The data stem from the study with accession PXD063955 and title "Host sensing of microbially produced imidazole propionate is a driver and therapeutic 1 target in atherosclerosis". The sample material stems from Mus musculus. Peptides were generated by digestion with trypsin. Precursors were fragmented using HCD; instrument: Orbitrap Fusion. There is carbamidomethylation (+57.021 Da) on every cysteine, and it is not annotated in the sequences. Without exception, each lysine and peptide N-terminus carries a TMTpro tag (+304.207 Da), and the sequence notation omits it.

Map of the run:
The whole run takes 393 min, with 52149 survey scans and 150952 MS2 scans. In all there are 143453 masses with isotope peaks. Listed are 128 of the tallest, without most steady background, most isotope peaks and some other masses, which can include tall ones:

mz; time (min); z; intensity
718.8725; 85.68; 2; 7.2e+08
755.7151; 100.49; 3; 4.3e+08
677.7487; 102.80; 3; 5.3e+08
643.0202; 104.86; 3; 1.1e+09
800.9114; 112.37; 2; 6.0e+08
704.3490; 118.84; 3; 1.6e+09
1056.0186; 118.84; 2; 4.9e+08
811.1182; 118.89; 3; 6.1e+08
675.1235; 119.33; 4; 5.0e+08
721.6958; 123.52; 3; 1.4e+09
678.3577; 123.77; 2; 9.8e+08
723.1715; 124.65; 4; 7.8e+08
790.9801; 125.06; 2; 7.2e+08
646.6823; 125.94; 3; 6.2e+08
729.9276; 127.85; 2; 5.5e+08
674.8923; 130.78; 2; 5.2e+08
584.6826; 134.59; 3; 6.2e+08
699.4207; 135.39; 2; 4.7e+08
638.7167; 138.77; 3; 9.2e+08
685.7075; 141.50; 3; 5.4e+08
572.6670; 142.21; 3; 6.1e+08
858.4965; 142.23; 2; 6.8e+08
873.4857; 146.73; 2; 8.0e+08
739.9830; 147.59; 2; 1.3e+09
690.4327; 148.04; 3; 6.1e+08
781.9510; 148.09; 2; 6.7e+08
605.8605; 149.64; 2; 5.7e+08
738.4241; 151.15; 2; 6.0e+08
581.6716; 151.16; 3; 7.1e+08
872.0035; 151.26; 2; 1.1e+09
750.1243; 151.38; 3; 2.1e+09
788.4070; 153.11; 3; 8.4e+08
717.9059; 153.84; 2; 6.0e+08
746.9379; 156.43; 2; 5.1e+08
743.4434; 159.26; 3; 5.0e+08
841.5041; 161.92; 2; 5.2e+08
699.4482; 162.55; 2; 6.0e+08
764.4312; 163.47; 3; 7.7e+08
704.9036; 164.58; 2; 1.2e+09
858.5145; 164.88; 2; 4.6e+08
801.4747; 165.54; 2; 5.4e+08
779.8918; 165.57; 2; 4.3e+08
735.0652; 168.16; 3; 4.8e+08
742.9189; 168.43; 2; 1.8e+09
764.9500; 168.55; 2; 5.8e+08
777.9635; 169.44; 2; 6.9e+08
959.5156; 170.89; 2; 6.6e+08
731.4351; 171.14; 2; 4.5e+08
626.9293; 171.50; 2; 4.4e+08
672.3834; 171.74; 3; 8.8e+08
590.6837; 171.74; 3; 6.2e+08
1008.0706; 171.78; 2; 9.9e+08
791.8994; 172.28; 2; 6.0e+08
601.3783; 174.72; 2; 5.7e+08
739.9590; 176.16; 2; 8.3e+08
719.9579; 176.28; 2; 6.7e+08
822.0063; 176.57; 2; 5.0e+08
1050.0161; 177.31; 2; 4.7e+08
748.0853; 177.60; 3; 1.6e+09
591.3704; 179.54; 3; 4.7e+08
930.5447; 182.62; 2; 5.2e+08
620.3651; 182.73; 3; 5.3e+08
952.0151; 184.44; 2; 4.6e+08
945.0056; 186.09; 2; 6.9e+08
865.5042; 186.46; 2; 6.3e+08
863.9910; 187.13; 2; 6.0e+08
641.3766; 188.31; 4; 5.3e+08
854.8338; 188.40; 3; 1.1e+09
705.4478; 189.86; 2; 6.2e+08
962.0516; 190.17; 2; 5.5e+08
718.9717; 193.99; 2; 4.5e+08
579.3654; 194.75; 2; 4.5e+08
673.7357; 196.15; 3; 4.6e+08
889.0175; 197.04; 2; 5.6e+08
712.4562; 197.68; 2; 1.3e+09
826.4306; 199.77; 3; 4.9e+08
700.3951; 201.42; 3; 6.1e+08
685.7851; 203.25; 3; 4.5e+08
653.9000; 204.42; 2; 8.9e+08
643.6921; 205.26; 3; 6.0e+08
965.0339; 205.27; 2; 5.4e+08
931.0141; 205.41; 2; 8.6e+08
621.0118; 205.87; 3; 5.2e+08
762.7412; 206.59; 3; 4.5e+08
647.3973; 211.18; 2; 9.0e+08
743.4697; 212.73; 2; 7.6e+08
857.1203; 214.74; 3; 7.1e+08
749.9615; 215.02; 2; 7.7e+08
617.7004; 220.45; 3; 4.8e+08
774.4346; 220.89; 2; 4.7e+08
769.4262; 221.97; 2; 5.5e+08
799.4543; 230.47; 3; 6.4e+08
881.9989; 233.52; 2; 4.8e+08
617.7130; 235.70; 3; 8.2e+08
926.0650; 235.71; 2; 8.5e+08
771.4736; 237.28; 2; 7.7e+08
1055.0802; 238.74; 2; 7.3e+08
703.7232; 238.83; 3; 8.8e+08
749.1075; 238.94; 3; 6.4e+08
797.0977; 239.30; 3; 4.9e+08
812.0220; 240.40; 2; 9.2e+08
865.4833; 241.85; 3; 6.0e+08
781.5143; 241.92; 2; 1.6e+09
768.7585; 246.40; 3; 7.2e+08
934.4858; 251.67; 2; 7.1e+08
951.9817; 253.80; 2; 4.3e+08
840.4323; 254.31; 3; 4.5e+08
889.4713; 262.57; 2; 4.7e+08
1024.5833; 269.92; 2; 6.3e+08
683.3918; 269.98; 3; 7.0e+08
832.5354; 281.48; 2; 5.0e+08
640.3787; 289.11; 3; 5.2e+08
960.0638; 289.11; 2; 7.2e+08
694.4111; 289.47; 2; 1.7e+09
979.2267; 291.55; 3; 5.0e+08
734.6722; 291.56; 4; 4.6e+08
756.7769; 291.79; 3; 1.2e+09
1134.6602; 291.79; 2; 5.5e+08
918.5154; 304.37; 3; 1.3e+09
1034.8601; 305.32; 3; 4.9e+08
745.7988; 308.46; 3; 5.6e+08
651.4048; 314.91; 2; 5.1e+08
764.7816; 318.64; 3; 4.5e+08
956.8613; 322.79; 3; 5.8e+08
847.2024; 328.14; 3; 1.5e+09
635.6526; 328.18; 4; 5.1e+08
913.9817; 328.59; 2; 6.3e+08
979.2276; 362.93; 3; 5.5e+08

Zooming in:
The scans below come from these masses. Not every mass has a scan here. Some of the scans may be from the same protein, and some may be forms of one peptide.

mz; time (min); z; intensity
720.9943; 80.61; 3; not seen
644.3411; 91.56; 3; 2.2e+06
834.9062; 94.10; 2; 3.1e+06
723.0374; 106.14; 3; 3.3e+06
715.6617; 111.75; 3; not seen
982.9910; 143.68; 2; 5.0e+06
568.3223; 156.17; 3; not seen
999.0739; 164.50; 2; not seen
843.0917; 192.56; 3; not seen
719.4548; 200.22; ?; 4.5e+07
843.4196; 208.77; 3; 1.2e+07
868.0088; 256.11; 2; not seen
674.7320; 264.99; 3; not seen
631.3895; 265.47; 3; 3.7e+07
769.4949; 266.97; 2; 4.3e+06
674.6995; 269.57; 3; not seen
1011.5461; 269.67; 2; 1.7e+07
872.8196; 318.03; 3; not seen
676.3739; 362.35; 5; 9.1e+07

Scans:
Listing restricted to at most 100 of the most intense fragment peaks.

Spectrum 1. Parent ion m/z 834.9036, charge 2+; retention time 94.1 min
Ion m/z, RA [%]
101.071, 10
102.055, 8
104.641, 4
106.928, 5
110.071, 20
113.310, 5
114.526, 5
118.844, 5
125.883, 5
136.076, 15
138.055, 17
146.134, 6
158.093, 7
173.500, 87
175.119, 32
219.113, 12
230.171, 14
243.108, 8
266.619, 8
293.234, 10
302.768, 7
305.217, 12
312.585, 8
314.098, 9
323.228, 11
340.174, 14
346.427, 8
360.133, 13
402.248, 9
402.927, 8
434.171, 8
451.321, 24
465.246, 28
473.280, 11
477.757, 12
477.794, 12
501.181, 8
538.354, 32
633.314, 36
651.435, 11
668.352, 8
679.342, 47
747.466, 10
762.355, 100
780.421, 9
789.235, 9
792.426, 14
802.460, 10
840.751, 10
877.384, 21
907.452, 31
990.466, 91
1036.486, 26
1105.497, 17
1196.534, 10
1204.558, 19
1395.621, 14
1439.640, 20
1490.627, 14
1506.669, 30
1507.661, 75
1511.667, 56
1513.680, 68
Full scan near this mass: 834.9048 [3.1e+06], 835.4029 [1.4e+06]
Best match: CVDIDECAQVR
Posterior probability: 0.99
Source protein: Latent-transforming growth factor beta-binding protein 1 (Ltbp1, Q8CG19)
Peak labels: 101.071: imm. Q, 102.055: imm. E, 158.093: y1-NH3, 175.119: y1, 305.217: cleaved tag, 360.133: int CAQ, 402.248: y3, 465.246: b1, 473.280: y4, 633.314: y5, 679.342: b3, 762.355: y6, 792.426: b4, 877.384: y7, 907.452: b5, 990.466: y8, 1036.486: b6, 1105.497: y9, 1196.534: b7, 1204.558: y10, 1395.621: b9

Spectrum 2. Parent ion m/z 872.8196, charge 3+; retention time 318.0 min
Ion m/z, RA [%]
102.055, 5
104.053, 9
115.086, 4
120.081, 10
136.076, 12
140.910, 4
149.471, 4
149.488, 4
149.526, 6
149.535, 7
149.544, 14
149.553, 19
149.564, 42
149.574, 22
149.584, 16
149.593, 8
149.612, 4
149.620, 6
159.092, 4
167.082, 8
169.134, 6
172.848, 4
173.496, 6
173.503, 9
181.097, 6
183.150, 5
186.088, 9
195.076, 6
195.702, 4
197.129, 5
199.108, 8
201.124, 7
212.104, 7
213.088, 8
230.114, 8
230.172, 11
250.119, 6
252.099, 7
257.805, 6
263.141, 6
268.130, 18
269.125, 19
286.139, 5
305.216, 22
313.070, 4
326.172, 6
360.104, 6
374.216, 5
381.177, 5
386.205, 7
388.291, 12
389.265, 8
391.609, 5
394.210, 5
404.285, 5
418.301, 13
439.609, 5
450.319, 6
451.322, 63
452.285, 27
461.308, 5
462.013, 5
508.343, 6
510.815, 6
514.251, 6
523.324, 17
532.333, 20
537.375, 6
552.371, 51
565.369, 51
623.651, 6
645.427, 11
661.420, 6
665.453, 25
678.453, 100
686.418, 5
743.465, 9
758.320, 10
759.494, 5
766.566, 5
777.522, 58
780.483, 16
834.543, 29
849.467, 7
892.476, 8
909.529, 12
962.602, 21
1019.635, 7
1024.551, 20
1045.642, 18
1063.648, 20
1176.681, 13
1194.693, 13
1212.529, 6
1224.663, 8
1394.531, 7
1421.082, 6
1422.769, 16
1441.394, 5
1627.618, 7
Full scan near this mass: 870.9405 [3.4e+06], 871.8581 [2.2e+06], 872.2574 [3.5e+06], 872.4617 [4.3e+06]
Best match: FLLVGQTMPTSLDEDLTK
Posterior probability: 0.99
Source protein: Ubiquitin carboxyl-terminal hydrolase 24 (Usp24, B1AY13)
Peak labels: 102.055: imm. E, 104.053: imm. M, 120.081: imm. F, 181.097: int PT-H2O, 186.088: int GQ, 199.108: int PT, 201.124: int SL, 212.104: int QT-H2O, 230.114: int QT, 268.130: int PTS-H2O, 286.139: int PTS, 305.216: cleaved tag, 360.104: int DED, 386.205: int VGQT, 451.322: y1, 452.285: b1, 514.251: int PTSLD, 537.375: a2, 552.371: y2, 565.369: b2, 665.453: y3, 678.453: b3, 777.522: b4, 780.483: y4, 834.543: b5, 909.529: y5, 962.602: b6, 1024.551: y6, 1045.642: b7-H2O, 1063.648: b7, 1176.681: b8-H2O, 1194.693: b8, 1224.663: y8, 1422.769: y10

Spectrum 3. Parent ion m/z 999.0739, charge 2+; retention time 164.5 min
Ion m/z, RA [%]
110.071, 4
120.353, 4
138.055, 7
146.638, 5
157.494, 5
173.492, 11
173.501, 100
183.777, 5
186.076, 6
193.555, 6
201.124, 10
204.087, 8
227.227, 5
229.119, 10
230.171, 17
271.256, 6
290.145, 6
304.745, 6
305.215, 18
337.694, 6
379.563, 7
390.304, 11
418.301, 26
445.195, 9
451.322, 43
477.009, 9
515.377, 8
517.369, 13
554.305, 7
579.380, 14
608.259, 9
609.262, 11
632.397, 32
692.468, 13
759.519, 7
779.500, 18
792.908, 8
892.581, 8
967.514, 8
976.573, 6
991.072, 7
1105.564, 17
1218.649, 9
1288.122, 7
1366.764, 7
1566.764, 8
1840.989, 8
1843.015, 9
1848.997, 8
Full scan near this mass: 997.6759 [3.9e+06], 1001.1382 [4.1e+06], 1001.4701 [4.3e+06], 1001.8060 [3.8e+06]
Best match: no peptide assigned

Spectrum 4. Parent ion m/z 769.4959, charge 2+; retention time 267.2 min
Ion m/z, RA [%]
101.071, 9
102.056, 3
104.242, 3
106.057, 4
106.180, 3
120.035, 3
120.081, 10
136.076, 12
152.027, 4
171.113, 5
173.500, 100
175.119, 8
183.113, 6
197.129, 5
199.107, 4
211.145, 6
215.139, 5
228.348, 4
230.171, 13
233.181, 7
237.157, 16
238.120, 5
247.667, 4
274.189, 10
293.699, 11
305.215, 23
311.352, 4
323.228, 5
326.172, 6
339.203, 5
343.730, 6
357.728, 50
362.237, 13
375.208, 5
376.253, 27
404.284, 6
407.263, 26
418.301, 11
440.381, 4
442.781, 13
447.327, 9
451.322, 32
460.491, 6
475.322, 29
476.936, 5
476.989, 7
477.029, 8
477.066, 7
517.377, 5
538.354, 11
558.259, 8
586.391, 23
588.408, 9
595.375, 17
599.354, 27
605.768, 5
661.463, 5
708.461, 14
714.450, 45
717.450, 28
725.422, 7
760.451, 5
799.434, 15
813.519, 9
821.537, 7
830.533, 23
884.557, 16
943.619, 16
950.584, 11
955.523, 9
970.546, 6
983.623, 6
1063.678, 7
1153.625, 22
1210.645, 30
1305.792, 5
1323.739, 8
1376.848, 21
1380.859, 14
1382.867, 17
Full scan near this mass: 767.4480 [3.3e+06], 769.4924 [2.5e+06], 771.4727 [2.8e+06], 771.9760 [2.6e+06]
Best match: GIIELLGSK
Posterior probability: 0.99
Source protein: Ubiquitin carboxyl-terminal hydrolase 24 (Usp24, B1AY13)
Peak labels: 102.056: imm. E, 305.215: cleaved tag, 362.237: b1, 447.327: a2, 451.322: y1, 475.322: b2, 538.354: y2, 588.408: b3, 595.375: y3, 708.461: y4, 717.450: b4, 821.537: y5, 830.533: b5, 943.619: b6, 950.584: y6, 1063.678: y7

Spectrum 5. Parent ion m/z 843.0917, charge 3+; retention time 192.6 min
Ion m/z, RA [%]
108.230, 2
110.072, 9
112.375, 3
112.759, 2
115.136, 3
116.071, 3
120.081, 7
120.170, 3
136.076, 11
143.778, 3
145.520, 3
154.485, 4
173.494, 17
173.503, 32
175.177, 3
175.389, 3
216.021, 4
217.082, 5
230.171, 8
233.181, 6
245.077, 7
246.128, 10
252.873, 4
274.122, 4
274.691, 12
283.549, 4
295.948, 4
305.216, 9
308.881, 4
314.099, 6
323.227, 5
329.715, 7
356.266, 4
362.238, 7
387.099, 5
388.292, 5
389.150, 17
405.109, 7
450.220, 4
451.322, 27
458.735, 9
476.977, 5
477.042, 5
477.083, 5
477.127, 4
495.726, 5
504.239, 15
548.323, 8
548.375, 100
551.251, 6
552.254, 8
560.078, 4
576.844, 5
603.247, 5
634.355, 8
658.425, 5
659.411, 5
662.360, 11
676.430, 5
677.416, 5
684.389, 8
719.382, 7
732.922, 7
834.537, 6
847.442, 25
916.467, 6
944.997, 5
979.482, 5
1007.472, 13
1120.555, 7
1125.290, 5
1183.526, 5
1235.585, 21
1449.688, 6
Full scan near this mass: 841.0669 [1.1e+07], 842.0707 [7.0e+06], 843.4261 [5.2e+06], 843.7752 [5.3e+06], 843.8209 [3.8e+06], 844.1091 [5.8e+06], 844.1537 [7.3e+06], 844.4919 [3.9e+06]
Best match: GWNGQCLDVDECLQPK
Posterior probability: 0.99
Source protein: Latent-transforming growth factor beta-binding protein 1 (Ltbp1, Q8CG19)
Peak labels: 217.082: int DE-CO, 245.077: int DE, 246.128: int CL-CO, 274.122: int CL, 274.691: y2++, 305.216: cleaved tag, 362.238: b1, 387.099: int DEC-H2O, 389.150: int CLD, 405.109: int DEC, 451.322: y1, 548.323: b2, 548.375: y2, 658.425: y3-H2O, 659.411: y3-NH3, 662.360: b3, 676.430: y3, 719.382: b4, 847.442: b5, 979.482: a6, 1007.472: b6, 1120.555: b7, 1235.585: b8, 1449.688: b10

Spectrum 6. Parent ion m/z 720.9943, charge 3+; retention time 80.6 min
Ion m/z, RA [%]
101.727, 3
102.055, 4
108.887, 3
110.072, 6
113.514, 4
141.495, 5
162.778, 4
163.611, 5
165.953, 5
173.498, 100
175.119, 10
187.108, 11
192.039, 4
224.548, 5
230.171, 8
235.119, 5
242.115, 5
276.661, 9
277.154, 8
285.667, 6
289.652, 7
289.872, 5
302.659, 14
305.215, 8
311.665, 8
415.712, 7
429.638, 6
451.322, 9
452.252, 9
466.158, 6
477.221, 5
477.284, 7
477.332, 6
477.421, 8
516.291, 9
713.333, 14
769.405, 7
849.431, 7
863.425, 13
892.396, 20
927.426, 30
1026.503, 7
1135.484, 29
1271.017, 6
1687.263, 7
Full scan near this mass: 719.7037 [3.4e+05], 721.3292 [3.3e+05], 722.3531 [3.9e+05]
Best match: M[Oxidation]TCVDVNECSELNNR
Posterior probability: 0.99
Source protein: Latent-transforming growth factor beta-binding protein 1 (Ltbp1, Q8CG19)
Peak labels: 102.055: imm. E, 175.119: y1, 305.215: cleaved tag, 452.252: b1, 516.291: y4, 713.333: b3, 863.425: b5-CH4SO, 892.396: y7, 927.426: b5, 1026.503: b6, 1135.484: y9

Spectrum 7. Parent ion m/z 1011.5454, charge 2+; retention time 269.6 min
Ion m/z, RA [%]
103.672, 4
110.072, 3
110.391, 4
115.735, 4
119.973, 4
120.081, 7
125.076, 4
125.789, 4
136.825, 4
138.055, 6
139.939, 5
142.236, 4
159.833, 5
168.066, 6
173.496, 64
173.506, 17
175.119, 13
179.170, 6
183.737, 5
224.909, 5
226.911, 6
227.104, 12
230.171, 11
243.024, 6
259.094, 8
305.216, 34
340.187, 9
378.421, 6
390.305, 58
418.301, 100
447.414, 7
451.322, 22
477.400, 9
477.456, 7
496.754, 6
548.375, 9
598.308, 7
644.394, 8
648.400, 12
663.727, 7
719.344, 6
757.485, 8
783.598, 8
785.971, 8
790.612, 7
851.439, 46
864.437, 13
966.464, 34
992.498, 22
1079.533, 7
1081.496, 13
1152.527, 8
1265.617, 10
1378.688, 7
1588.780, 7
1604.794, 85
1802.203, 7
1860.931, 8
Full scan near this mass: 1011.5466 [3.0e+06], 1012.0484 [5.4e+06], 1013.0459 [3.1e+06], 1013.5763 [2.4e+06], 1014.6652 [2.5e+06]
Best match: IPELLADDSVNFQTR
Posterior probability: 0.99
Source protein: R86 (Serpinb9b, Q9DAV6)
Peak labels: 120.081: imm. F, 175.119: y1, 227.104: int PE, 305.216: cleaved tag, 340.187: int PEL, 390.305: a1, 418.301: b1, 644.394: b3, 757.485: b4, 851.439: y7, 966.464: y8, 1081.496: y9, 1152.527: y10, 1265.617: y11, 1378.688: y12, 1604.794: y14

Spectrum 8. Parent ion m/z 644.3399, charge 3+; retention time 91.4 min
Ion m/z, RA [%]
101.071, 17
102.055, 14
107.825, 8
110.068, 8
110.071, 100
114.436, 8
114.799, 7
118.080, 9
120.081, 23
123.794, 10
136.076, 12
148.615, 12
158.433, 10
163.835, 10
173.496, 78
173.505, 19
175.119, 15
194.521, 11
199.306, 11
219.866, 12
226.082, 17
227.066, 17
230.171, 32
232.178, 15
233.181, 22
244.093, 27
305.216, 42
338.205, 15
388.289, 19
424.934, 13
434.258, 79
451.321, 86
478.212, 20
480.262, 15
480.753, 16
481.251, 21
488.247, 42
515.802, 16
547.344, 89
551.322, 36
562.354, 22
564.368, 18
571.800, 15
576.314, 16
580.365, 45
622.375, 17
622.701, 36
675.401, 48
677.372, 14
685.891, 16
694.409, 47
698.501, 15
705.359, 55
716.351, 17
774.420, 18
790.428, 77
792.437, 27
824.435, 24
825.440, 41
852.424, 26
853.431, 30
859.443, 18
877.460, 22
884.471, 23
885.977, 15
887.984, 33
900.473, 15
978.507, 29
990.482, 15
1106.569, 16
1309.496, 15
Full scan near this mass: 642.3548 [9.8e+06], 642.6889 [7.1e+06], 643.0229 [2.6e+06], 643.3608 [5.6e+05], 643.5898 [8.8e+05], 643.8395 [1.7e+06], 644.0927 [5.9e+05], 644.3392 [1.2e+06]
Best match: ELQDSTQMNEK
Posterior probability: 0.99
Source protein: Cullin-2 (Cul2, Q9D4H8)
Peak labels: 101.071: imm. Q, 102.055: imm. E, 305.216: cleaved tag, 434.258: b1, 451.321: y1, 547.344: b2, 562.354: y2-H2O, 580.365: y2, 675.401: b3, 694.409: y3, 790.428: b4, 825.440: y4, 859.443: b5-H2O, 877.460: b5, 978.507: b6, 1106.569: b7

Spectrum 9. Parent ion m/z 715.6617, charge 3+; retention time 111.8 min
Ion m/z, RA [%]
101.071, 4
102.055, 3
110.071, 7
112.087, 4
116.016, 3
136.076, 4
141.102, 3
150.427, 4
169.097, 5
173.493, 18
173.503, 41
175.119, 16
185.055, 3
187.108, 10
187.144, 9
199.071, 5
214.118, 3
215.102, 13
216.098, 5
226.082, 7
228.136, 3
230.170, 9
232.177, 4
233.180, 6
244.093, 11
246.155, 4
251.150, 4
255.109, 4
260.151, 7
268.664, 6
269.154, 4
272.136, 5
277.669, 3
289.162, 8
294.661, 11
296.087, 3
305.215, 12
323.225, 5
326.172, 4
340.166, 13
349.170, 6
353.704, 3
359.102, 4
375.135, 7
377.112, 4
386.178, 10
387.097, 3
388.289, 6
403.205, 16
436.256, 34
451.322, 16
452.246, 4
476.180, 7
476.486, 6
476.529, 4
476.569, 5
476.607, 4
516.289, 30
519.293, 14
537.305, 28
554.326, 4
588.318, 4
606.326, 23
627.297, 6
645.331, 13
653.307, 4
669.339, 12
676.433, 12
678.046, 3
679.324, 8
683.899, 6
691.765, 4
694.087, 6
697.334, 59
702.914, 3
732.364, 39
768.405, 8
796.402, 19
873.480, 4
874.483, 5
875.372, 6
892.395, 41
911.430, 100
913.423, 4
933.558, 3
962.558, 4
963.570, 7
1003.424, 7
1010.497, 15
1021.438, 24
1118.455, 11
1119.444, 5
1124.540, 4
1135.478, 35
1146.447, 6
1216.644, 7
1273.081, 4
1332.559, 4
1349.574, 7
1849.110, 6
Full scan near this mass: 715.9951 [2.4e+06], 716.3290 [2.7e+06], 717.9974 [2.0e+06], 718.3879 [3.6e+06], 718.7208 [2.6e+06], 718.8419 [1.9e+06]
Compared with scan 6, this peptide measures about 16.00 Da lighter. Recurring here: scan 6's y1, y4, y7 and y9. Moved by the same mass: scan 6's b1 to 436.256, b3 to 697.334, b5 to 911.430, b6 to 1010.497.
Best match: MTCVDVNECSELNNR
Posterior probability: 0.99
Source protein: Latent-transforming growth factor beta-binding protein 1 (Ltbp1, Q8CG19)
Peak labels: 102.055: imm. E, 112.087: imm. R-NH3, 175.119: y1, 187.108: int VD-CO, 214.118: int VN, 215.102: int VD, 216.098: int NE-CO, 226.082: int NE-H2O, 228.136: int LN, 244.093: int NE, 272.136: y2-NH3, 289.162: y2, 305.215: cleaved tag, 359.102: int ECS-H2O, 375.135: int CVD, 377.112: int ECS, 386.178: y3-NH3, 403.205: y3, 436.256: b1, 476.180: int TCVD, 516.289: y4, 519.293: b2-H2O, 537.305: b2, 645.331: y5, 669.339: a3, 679.324: b3-H2O, 697.334: b3, 732.364: y6, 768.405: a4, 796.402: b4, 875.372: y7-NH3, 892.395: y7, 911.430: b5, 1003.424: y8-H2O, 1010.497: b6, 1021.438: y8, 1118.455: y9-NH3, 1124.540: b7, 1135.478: y9, 1332.559: y11-NH3, 1349.574: y11

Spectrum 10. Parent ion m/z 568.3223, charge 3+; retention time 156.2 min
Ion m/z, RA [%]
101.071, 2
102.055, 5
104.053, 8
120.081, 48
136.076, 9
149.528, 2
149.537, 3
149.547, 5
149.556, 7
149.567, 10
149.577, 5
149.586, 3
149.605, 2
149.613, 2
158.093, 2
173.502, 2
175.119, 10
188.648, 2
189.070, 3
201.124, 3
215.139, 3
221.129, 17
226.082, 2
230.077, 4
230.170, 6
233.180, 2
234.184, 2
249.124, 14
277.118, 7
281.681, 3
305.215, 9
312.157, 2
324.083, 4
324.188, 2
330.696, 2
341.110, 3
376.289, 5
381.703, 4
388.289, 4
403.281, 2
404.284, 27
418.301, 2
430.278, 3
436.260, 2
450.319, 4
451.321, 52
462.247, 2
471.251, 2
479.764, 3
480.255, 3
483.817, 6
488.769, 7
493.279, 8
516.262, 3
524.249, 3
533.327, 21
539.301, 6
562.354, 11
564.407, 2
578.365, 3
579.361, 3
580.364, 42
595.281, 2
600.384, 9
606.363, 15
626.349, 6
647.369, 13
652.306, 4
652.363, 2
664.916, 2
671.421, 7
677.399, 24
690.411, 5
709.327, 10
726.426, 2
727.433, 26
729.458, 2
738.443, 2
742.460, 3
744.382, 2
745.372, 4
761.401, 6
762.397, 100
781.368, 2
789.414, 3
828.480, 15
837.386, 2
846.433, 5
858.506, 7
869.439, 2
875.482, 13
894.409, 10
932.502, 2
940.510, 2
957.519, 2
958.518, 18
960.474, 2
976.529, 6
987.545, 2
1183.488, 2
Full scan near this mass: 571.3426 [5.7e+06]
Best match: VENDLTFEK
Posterior probability: 0.99
Source protein: R86 (Serpinb9b, Q9DAV6)
Peak labels: 102.055: imm. E, 120.081: imm. F, 215.139: int LT, 221.129: int TF-CO, 230.077: int ND, 249.124: int TF, 277.118: int FE, 281.681: y2-H2O++, 305.215: cleaved tag, 376.289: a1, 404.284: b1, 451.321: y1, 533.327: b2, 562.354: y2-H2O, 580.364: y2, 647.369: b3, 727.433: y3, 744.382: b4-H2O, 745.372: b4-NH3, 762.397: b4, 828.480: y4, 875.482: b5, 958.518: b6-H2O, 976.529: b6

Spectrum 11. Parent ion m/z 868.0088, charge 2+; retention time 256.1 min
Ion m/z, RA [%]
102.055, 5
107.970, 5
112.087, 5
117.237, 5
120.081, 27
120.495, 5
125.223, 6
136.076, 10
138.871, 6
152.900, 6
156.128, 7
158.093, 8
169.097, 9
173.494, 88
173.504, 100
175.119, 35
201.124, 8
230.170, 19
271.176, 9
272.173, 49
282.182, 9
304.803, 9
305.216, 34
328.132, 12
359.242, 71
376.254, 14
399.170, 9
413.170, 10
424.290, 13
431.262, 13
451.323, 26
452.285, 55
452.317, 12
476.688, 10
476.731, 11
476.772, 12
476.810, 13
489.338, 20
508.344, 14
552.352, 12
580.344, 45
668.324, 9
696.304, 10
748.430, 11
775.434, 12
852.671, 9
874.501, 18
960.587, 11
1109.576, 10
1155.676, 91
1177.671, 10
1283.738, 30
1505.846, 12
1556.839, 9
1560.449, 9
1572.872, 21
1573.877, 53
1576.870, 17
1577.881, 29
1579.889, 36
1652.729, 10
Best match: FQPALVTTVDALR
Posterior probability: 0.99
Source protein: Ubiquitin carboxyl-terminal hydrolase 24 (Usp24, B1AY13)
Peak labels: 112.087: imm. R-NH3, 120.081: imm. F, 158.093: y1-NH3, 175.119: y1, 271.176: y2-NH3, 282.182: int PAL, 305.216: cleaved tag, 359.242: y3, 424.290: a1, 452.285: b1, 552.352: a2, 580.344: b2, 748.430: b4, 775.434: y7, 874.501: y8, 960.587: b6, 1155.676: y11, 1283.738: y12

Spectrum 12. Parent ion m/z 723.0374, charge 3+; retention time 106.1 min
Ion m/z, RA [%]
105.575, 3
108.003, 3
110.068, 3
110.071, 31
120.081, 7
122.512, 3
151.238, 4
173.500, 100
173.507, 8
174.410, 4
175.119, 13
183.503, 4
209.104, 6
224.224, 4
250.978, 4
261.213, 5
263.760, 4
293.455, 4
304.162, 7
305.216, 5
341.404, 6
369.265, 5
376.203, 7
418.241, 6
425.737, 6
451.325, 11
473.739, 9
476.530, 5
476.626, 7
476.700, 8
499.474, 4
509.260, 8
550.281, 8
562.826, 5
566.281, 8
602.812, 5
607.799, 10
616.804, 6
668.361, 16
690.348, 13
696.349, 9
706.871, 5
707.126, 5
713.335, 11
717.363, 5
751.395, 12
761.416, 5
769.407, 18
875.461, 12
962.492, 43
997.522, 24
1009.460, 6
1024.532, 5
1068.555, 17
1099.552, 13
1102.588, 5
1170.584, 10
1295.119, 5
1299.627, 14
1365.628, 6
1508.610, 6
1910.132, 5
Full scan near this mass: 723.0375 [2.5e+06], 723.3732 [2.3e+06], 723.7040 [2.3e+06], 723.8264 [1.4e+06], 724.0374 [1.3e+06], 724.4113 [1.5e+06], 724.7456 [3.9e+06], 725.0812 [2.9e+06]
Best match: DTFTVEAHSNETIGSVR
Posterior probability: 0.99
Source protein: Ubiquitin carboxyl-terminal hydrolase 24 (Usp24, B1AY13)
Peak labels: 110.071: imm. H, 120.081: imm. F, 175.119: y1, 209.104: int AH, 305.216: cleaved tag, 418.241: y4, 550.281: y10++, 668.361: b3, 717.363: precursor-NH3+++, 751.395: b4-H2O, 761.416: y7, 769.407: b4, 875.461: y8, 962.492: y9, 997.522: b6, 1068.555: b7, 1099.552: y10, 1170.584: y11, 1299.627: y12

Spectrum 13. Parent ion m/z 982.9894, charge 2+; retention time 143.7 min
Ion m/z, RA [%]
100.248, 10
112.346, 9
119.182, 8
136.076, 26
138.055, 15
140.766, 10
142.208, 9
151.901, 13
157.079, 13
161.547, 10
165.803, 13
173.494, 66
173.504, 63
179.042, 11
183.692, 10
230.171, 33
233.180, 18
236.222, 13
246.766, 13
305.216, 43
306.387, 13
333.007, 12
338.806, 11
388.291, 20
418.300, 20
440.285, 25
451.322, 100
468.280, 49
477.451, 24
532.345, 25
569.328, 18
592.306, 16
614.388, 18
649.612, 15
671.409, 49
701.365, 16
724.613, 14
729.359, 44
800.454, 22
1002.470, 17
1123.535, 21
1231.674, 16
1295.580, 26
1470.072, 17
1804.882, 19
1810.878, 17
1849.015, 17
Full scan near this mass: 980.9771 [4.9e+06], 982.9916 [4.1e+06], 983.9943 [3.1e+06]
Best match: YTCICYEGYK
Posterior probability: 0.99
Source protein: Latent-transforming growth factor beta-binding protein 1 (Ltbp1, Q8CG19)
Peak labels: 136.076: imm. Y, 305.216: cleaved tag, 440.285: a1, 451.322: y1, 468.280: b1, 569.328: b2, 614.388: y2, 671.409: y3, 701.365: a3, 729.359: b3, 800.454: y4, 1002.470: b5

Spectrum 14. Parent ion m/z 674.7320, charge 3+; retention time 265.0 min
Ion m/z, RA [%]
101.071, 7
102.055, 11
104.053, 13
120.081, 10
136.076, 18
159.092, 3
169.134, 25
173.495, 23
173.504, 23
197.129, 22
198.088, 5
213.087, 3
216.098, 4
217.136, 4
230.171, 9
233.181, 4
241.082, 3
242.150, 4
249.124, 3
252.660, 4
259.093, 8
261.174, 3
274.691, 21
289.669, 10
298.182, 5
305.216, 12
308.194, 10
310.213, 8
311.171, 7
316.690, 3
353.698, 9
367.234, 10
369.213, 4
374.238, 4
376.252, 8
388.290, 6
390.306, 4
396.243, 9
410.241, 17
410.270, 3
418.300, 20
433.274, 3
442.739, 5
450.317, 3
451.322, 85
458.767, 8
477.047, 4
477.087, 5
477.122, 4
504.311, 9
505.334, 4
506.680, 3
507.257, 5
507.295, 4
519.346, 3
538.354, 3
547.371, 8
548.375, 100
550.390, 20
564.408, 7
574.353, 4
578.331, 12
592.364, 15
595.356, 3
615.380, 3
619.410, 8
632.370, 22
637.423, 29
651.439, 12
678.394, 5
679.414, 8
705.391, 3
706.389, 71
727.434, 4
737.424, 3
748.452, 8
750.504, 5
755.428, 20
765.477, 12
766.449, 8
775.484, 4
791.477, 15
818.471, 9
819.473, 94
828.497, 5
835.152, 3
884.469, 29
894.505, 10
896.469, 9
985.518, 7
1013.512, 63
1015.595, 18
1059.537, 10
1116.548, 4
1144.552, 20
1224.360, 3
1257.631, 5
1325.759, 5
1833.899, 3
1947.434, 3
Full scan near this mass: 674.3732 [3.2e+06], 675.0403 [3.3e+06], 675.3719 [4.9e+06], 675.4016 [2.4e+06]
Best match: LCQIPVLGASMPK
Posterior probability: 0.99
Source protein: Latent-transforming growth factor beta-binding protein 1 (Ltbp1, Q8CG19)
Peak labels: 101.071: imm. Q, 104.053: imm. M, 198.088: int GAS-H2O, 216.098: int GAS, 242.150: int LGA, 274.691: y2++, 305.216: cleaved tag, 310.213: int IPV, 367.234: int PVLG, 390.306: a1, 410.241: y5-H2O++, 418.300: b1, 451.322: y1, 548.375: y2, 578.331: b2, 678.394: a3, 679.414: y3, 706.389: b3, 766.449: y4, 791.477: a4, 819.473: b4, 894.505: y6, 1015.595: b6, 1325.759: b10-H2O

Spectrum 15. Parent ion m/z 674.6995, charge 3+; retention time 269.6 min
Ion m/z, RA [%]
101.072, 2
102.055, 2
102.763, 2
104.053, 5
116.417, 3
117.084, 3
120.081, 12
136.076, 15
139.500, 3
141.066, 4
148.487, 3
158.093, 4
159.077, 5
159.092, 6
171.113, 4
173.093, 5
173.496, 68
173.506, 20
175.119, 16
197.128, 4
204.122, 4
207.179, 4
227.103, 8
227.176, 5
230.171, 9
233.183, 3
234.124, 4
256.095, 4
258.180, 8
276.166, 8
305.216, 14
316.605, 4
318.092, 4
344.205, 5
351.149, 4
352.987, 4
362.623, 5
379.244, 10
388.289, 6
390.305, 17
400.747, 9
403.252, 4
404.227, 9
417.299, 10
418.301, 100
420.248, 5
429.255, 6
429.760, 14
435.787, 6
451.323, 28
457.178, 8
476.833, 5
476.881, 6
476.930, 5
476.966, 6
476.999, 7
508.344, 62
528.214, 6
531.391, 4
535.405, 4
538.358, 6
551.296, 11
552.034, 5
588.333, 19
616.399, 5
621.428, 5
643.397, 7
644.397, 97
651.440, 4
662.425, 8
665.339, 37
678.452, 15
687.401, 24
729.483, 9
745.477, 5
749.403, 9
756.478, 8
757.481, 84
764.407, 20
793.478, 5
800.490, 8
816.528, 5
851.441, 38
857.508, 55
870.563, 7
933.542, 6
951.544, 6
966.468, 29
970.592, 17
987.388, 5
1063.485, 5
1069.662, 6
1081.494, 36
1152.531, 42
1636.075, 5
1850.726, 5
The same neutral mass as scan 7, in a different charge state and at about the same time. The peaks in common include that scan's b1, b3, b4, y1, y7, y8, y9 and y10.
Best match: IPELLADDSVNFQTR
Posterior probability: 0.99
Source protein: R86 (Serpinb9b, Q9DAV6)
Peak labels: 101.072: imm. Q, 102.055: imm. E, 120.081: imm. F, 158.093: y1-NH3, 175.119: y1, 227.103: int PE, 227.176: int LL, 276.166: y2, 305.216: cleaved tag, 318.092: int DDS, 390.305: a1, 404.227: y3, 418.301: b1, 551.296: y4, 616.399: a3, 644.397: b3, 665.339: y5, 729.483: a4, 757.481: b4, 764.407: y6, 851.441: y7, 870.563: b5, 966.468: y8, 1063.485: y9-H2O, 1081.494: y9, 1152.531: y10

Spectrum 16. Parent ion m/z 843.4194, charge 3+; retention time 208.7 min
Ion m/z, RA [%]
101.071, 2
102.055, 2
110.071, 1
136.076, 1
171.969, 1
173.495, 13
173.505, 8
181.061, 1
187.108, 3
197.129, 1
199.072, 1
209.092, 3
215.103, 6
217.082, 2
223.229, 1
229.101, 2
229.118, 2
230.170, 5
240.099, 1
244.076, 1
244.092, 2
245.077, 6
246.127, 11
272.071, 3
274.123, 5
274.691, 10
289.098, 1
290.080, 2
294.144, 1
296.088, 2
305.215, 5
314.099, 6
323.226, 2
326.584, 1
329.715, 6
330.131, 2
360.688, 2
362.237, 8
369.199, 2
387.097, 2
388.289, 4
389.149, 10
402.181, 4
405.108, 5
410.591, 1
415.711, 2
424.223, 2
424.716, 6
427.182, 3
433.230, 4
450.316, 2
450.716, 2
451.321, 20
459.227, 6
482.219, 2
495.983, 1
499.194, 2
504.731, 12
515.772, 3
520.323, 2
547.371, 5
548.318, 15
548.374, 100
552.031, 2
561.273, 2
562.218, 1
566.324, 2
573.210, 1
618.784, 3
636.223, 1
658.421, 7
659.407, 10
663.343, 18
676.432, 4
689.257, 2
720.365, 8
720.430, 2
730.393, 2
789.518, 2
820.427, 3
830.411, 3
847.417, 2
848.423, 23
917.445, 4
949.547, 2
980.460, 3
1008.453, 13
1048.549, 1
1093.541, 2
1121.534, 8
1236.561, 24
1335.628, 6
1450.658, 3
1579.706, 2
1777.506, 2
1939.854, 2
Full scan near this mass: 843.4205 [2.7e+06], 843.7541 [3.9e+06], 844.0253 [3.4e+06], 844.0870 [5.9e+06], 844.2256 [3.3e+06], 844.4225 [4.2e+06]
Relative to scan 5, this peptide measures about 0.98 Da heavier. The peaks in common include that scan's b1, b2, y1, y2, y2++ and y3. Moved by the same mass: that scan's b3 to 663.343, b4 to 720.365, b5 to 848.423, b6 to 1008.453, b7 to 1121.534.
Best match: GWN[Deamidated]GQCLDVDECLQPK
Posterior probability: 0.99
Source protein: Latent-transforming growth factor beta-binding protein 1 (Ltbp1, Q8CG19)
Peak labels: 101.071: imm. Q, 102.055: imm. E, 187.108: int DV-CO, 215.103: int DV, 217.082: int DE-CO, 229.118: int LD, 245.077: int DE, 246.127: int CL-CO, 272.071: int EC-H2O, 274.123: int CL, 274.691: y2++, 289.098: int QC, 290.080: int EC, 305.215: cleaved tag, 330.131: int DVD, 362.237: b1, 387.097: int DEC-H2O, 389.149: int CLD, 402.181: int QCL, 405.108: int DEC, 451.321: y1, 520.323: a2, 548.318: b2, 548.374: y2, 658.421: y3-H2O, 659.407: y3-NH3, 663.343: b3, 676.432: y3, 720.365: b4, 789.518: y4, 820.427: a5, 830.411: b5-H2O, 848.423: b5, 949.547: y5, 980.460: a6, 1008.453: b6, 1093.541: a7, 1121.534: b7, 1236.561: b8, 1335.628: b9, 1450.658: b10, 1579.706: b11

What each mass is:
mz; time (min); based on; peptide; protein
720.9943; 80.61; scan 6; M[Oxidation]TCVDVNECSELNNR; Ltbp1
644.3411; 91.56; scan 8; ELQDSTQMNEK; Cul2
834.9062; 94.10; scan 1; CVDIDECAQVR; Ltbp1
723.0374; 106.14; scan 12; DTFTVEAHSNETIGSVR; Usp24
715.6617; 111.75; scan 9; MTCVDVNECSELNNR; Ltbp1
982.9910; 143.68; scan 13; YTCICYEGYK; Ltbp1
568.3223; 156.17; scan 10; VENDLTFEK; Serpinb9b
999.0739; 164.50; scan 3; unassigned; -
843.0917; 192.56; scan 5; GWNGQCLDVDECLQPK; Ltbp1
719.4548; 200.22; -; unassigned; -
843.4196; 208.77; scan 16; GWN[Deamidated]GQCLDVDECLQPK; Ltbp1
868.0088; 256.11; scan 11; FQPALVTTVDALR; Usp24
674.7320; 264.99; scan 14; LCQIPVLGASMPK; Ltbp1
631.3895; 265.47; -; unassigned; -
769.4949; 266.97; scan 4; GIIELLGSK; Usp24
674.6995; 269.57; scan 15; IPELLADDSVNFQTR; Serpinb9b
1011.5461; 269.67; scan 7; IPELLADDSVNFQTR; Serpinb9b
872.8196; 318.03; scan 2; FLLVGQTMPTSLDEDLTK; Usp24
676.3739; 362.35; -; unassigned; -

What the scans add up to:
- Scans 1, 5, 6, 9, 13, 14 and 16: 5 peptides of Latent-transforming growth factor beta-binding protein 1 (Ltbp1, Q8CG19). These scans cover residues 421-433, 888-897, 905-915, 1023-1038 and 1649-1663 of its 1712 residues.
- Scans 2, 4, 11 and 12: 4 peptides of Ubiquitin carboxyl-terminal hydrolase 24 (Usp24, B1AY13). These scans cover residues 372-384, 458-466, 968-984 and 1242-1259 of its 2617 residues.
- Scans 7, 10 and 15: 2 peptides of R86 (Serpinb9b, Q9DAV6). These scans cover residues 144-158 and 242-250 of its 377 residues.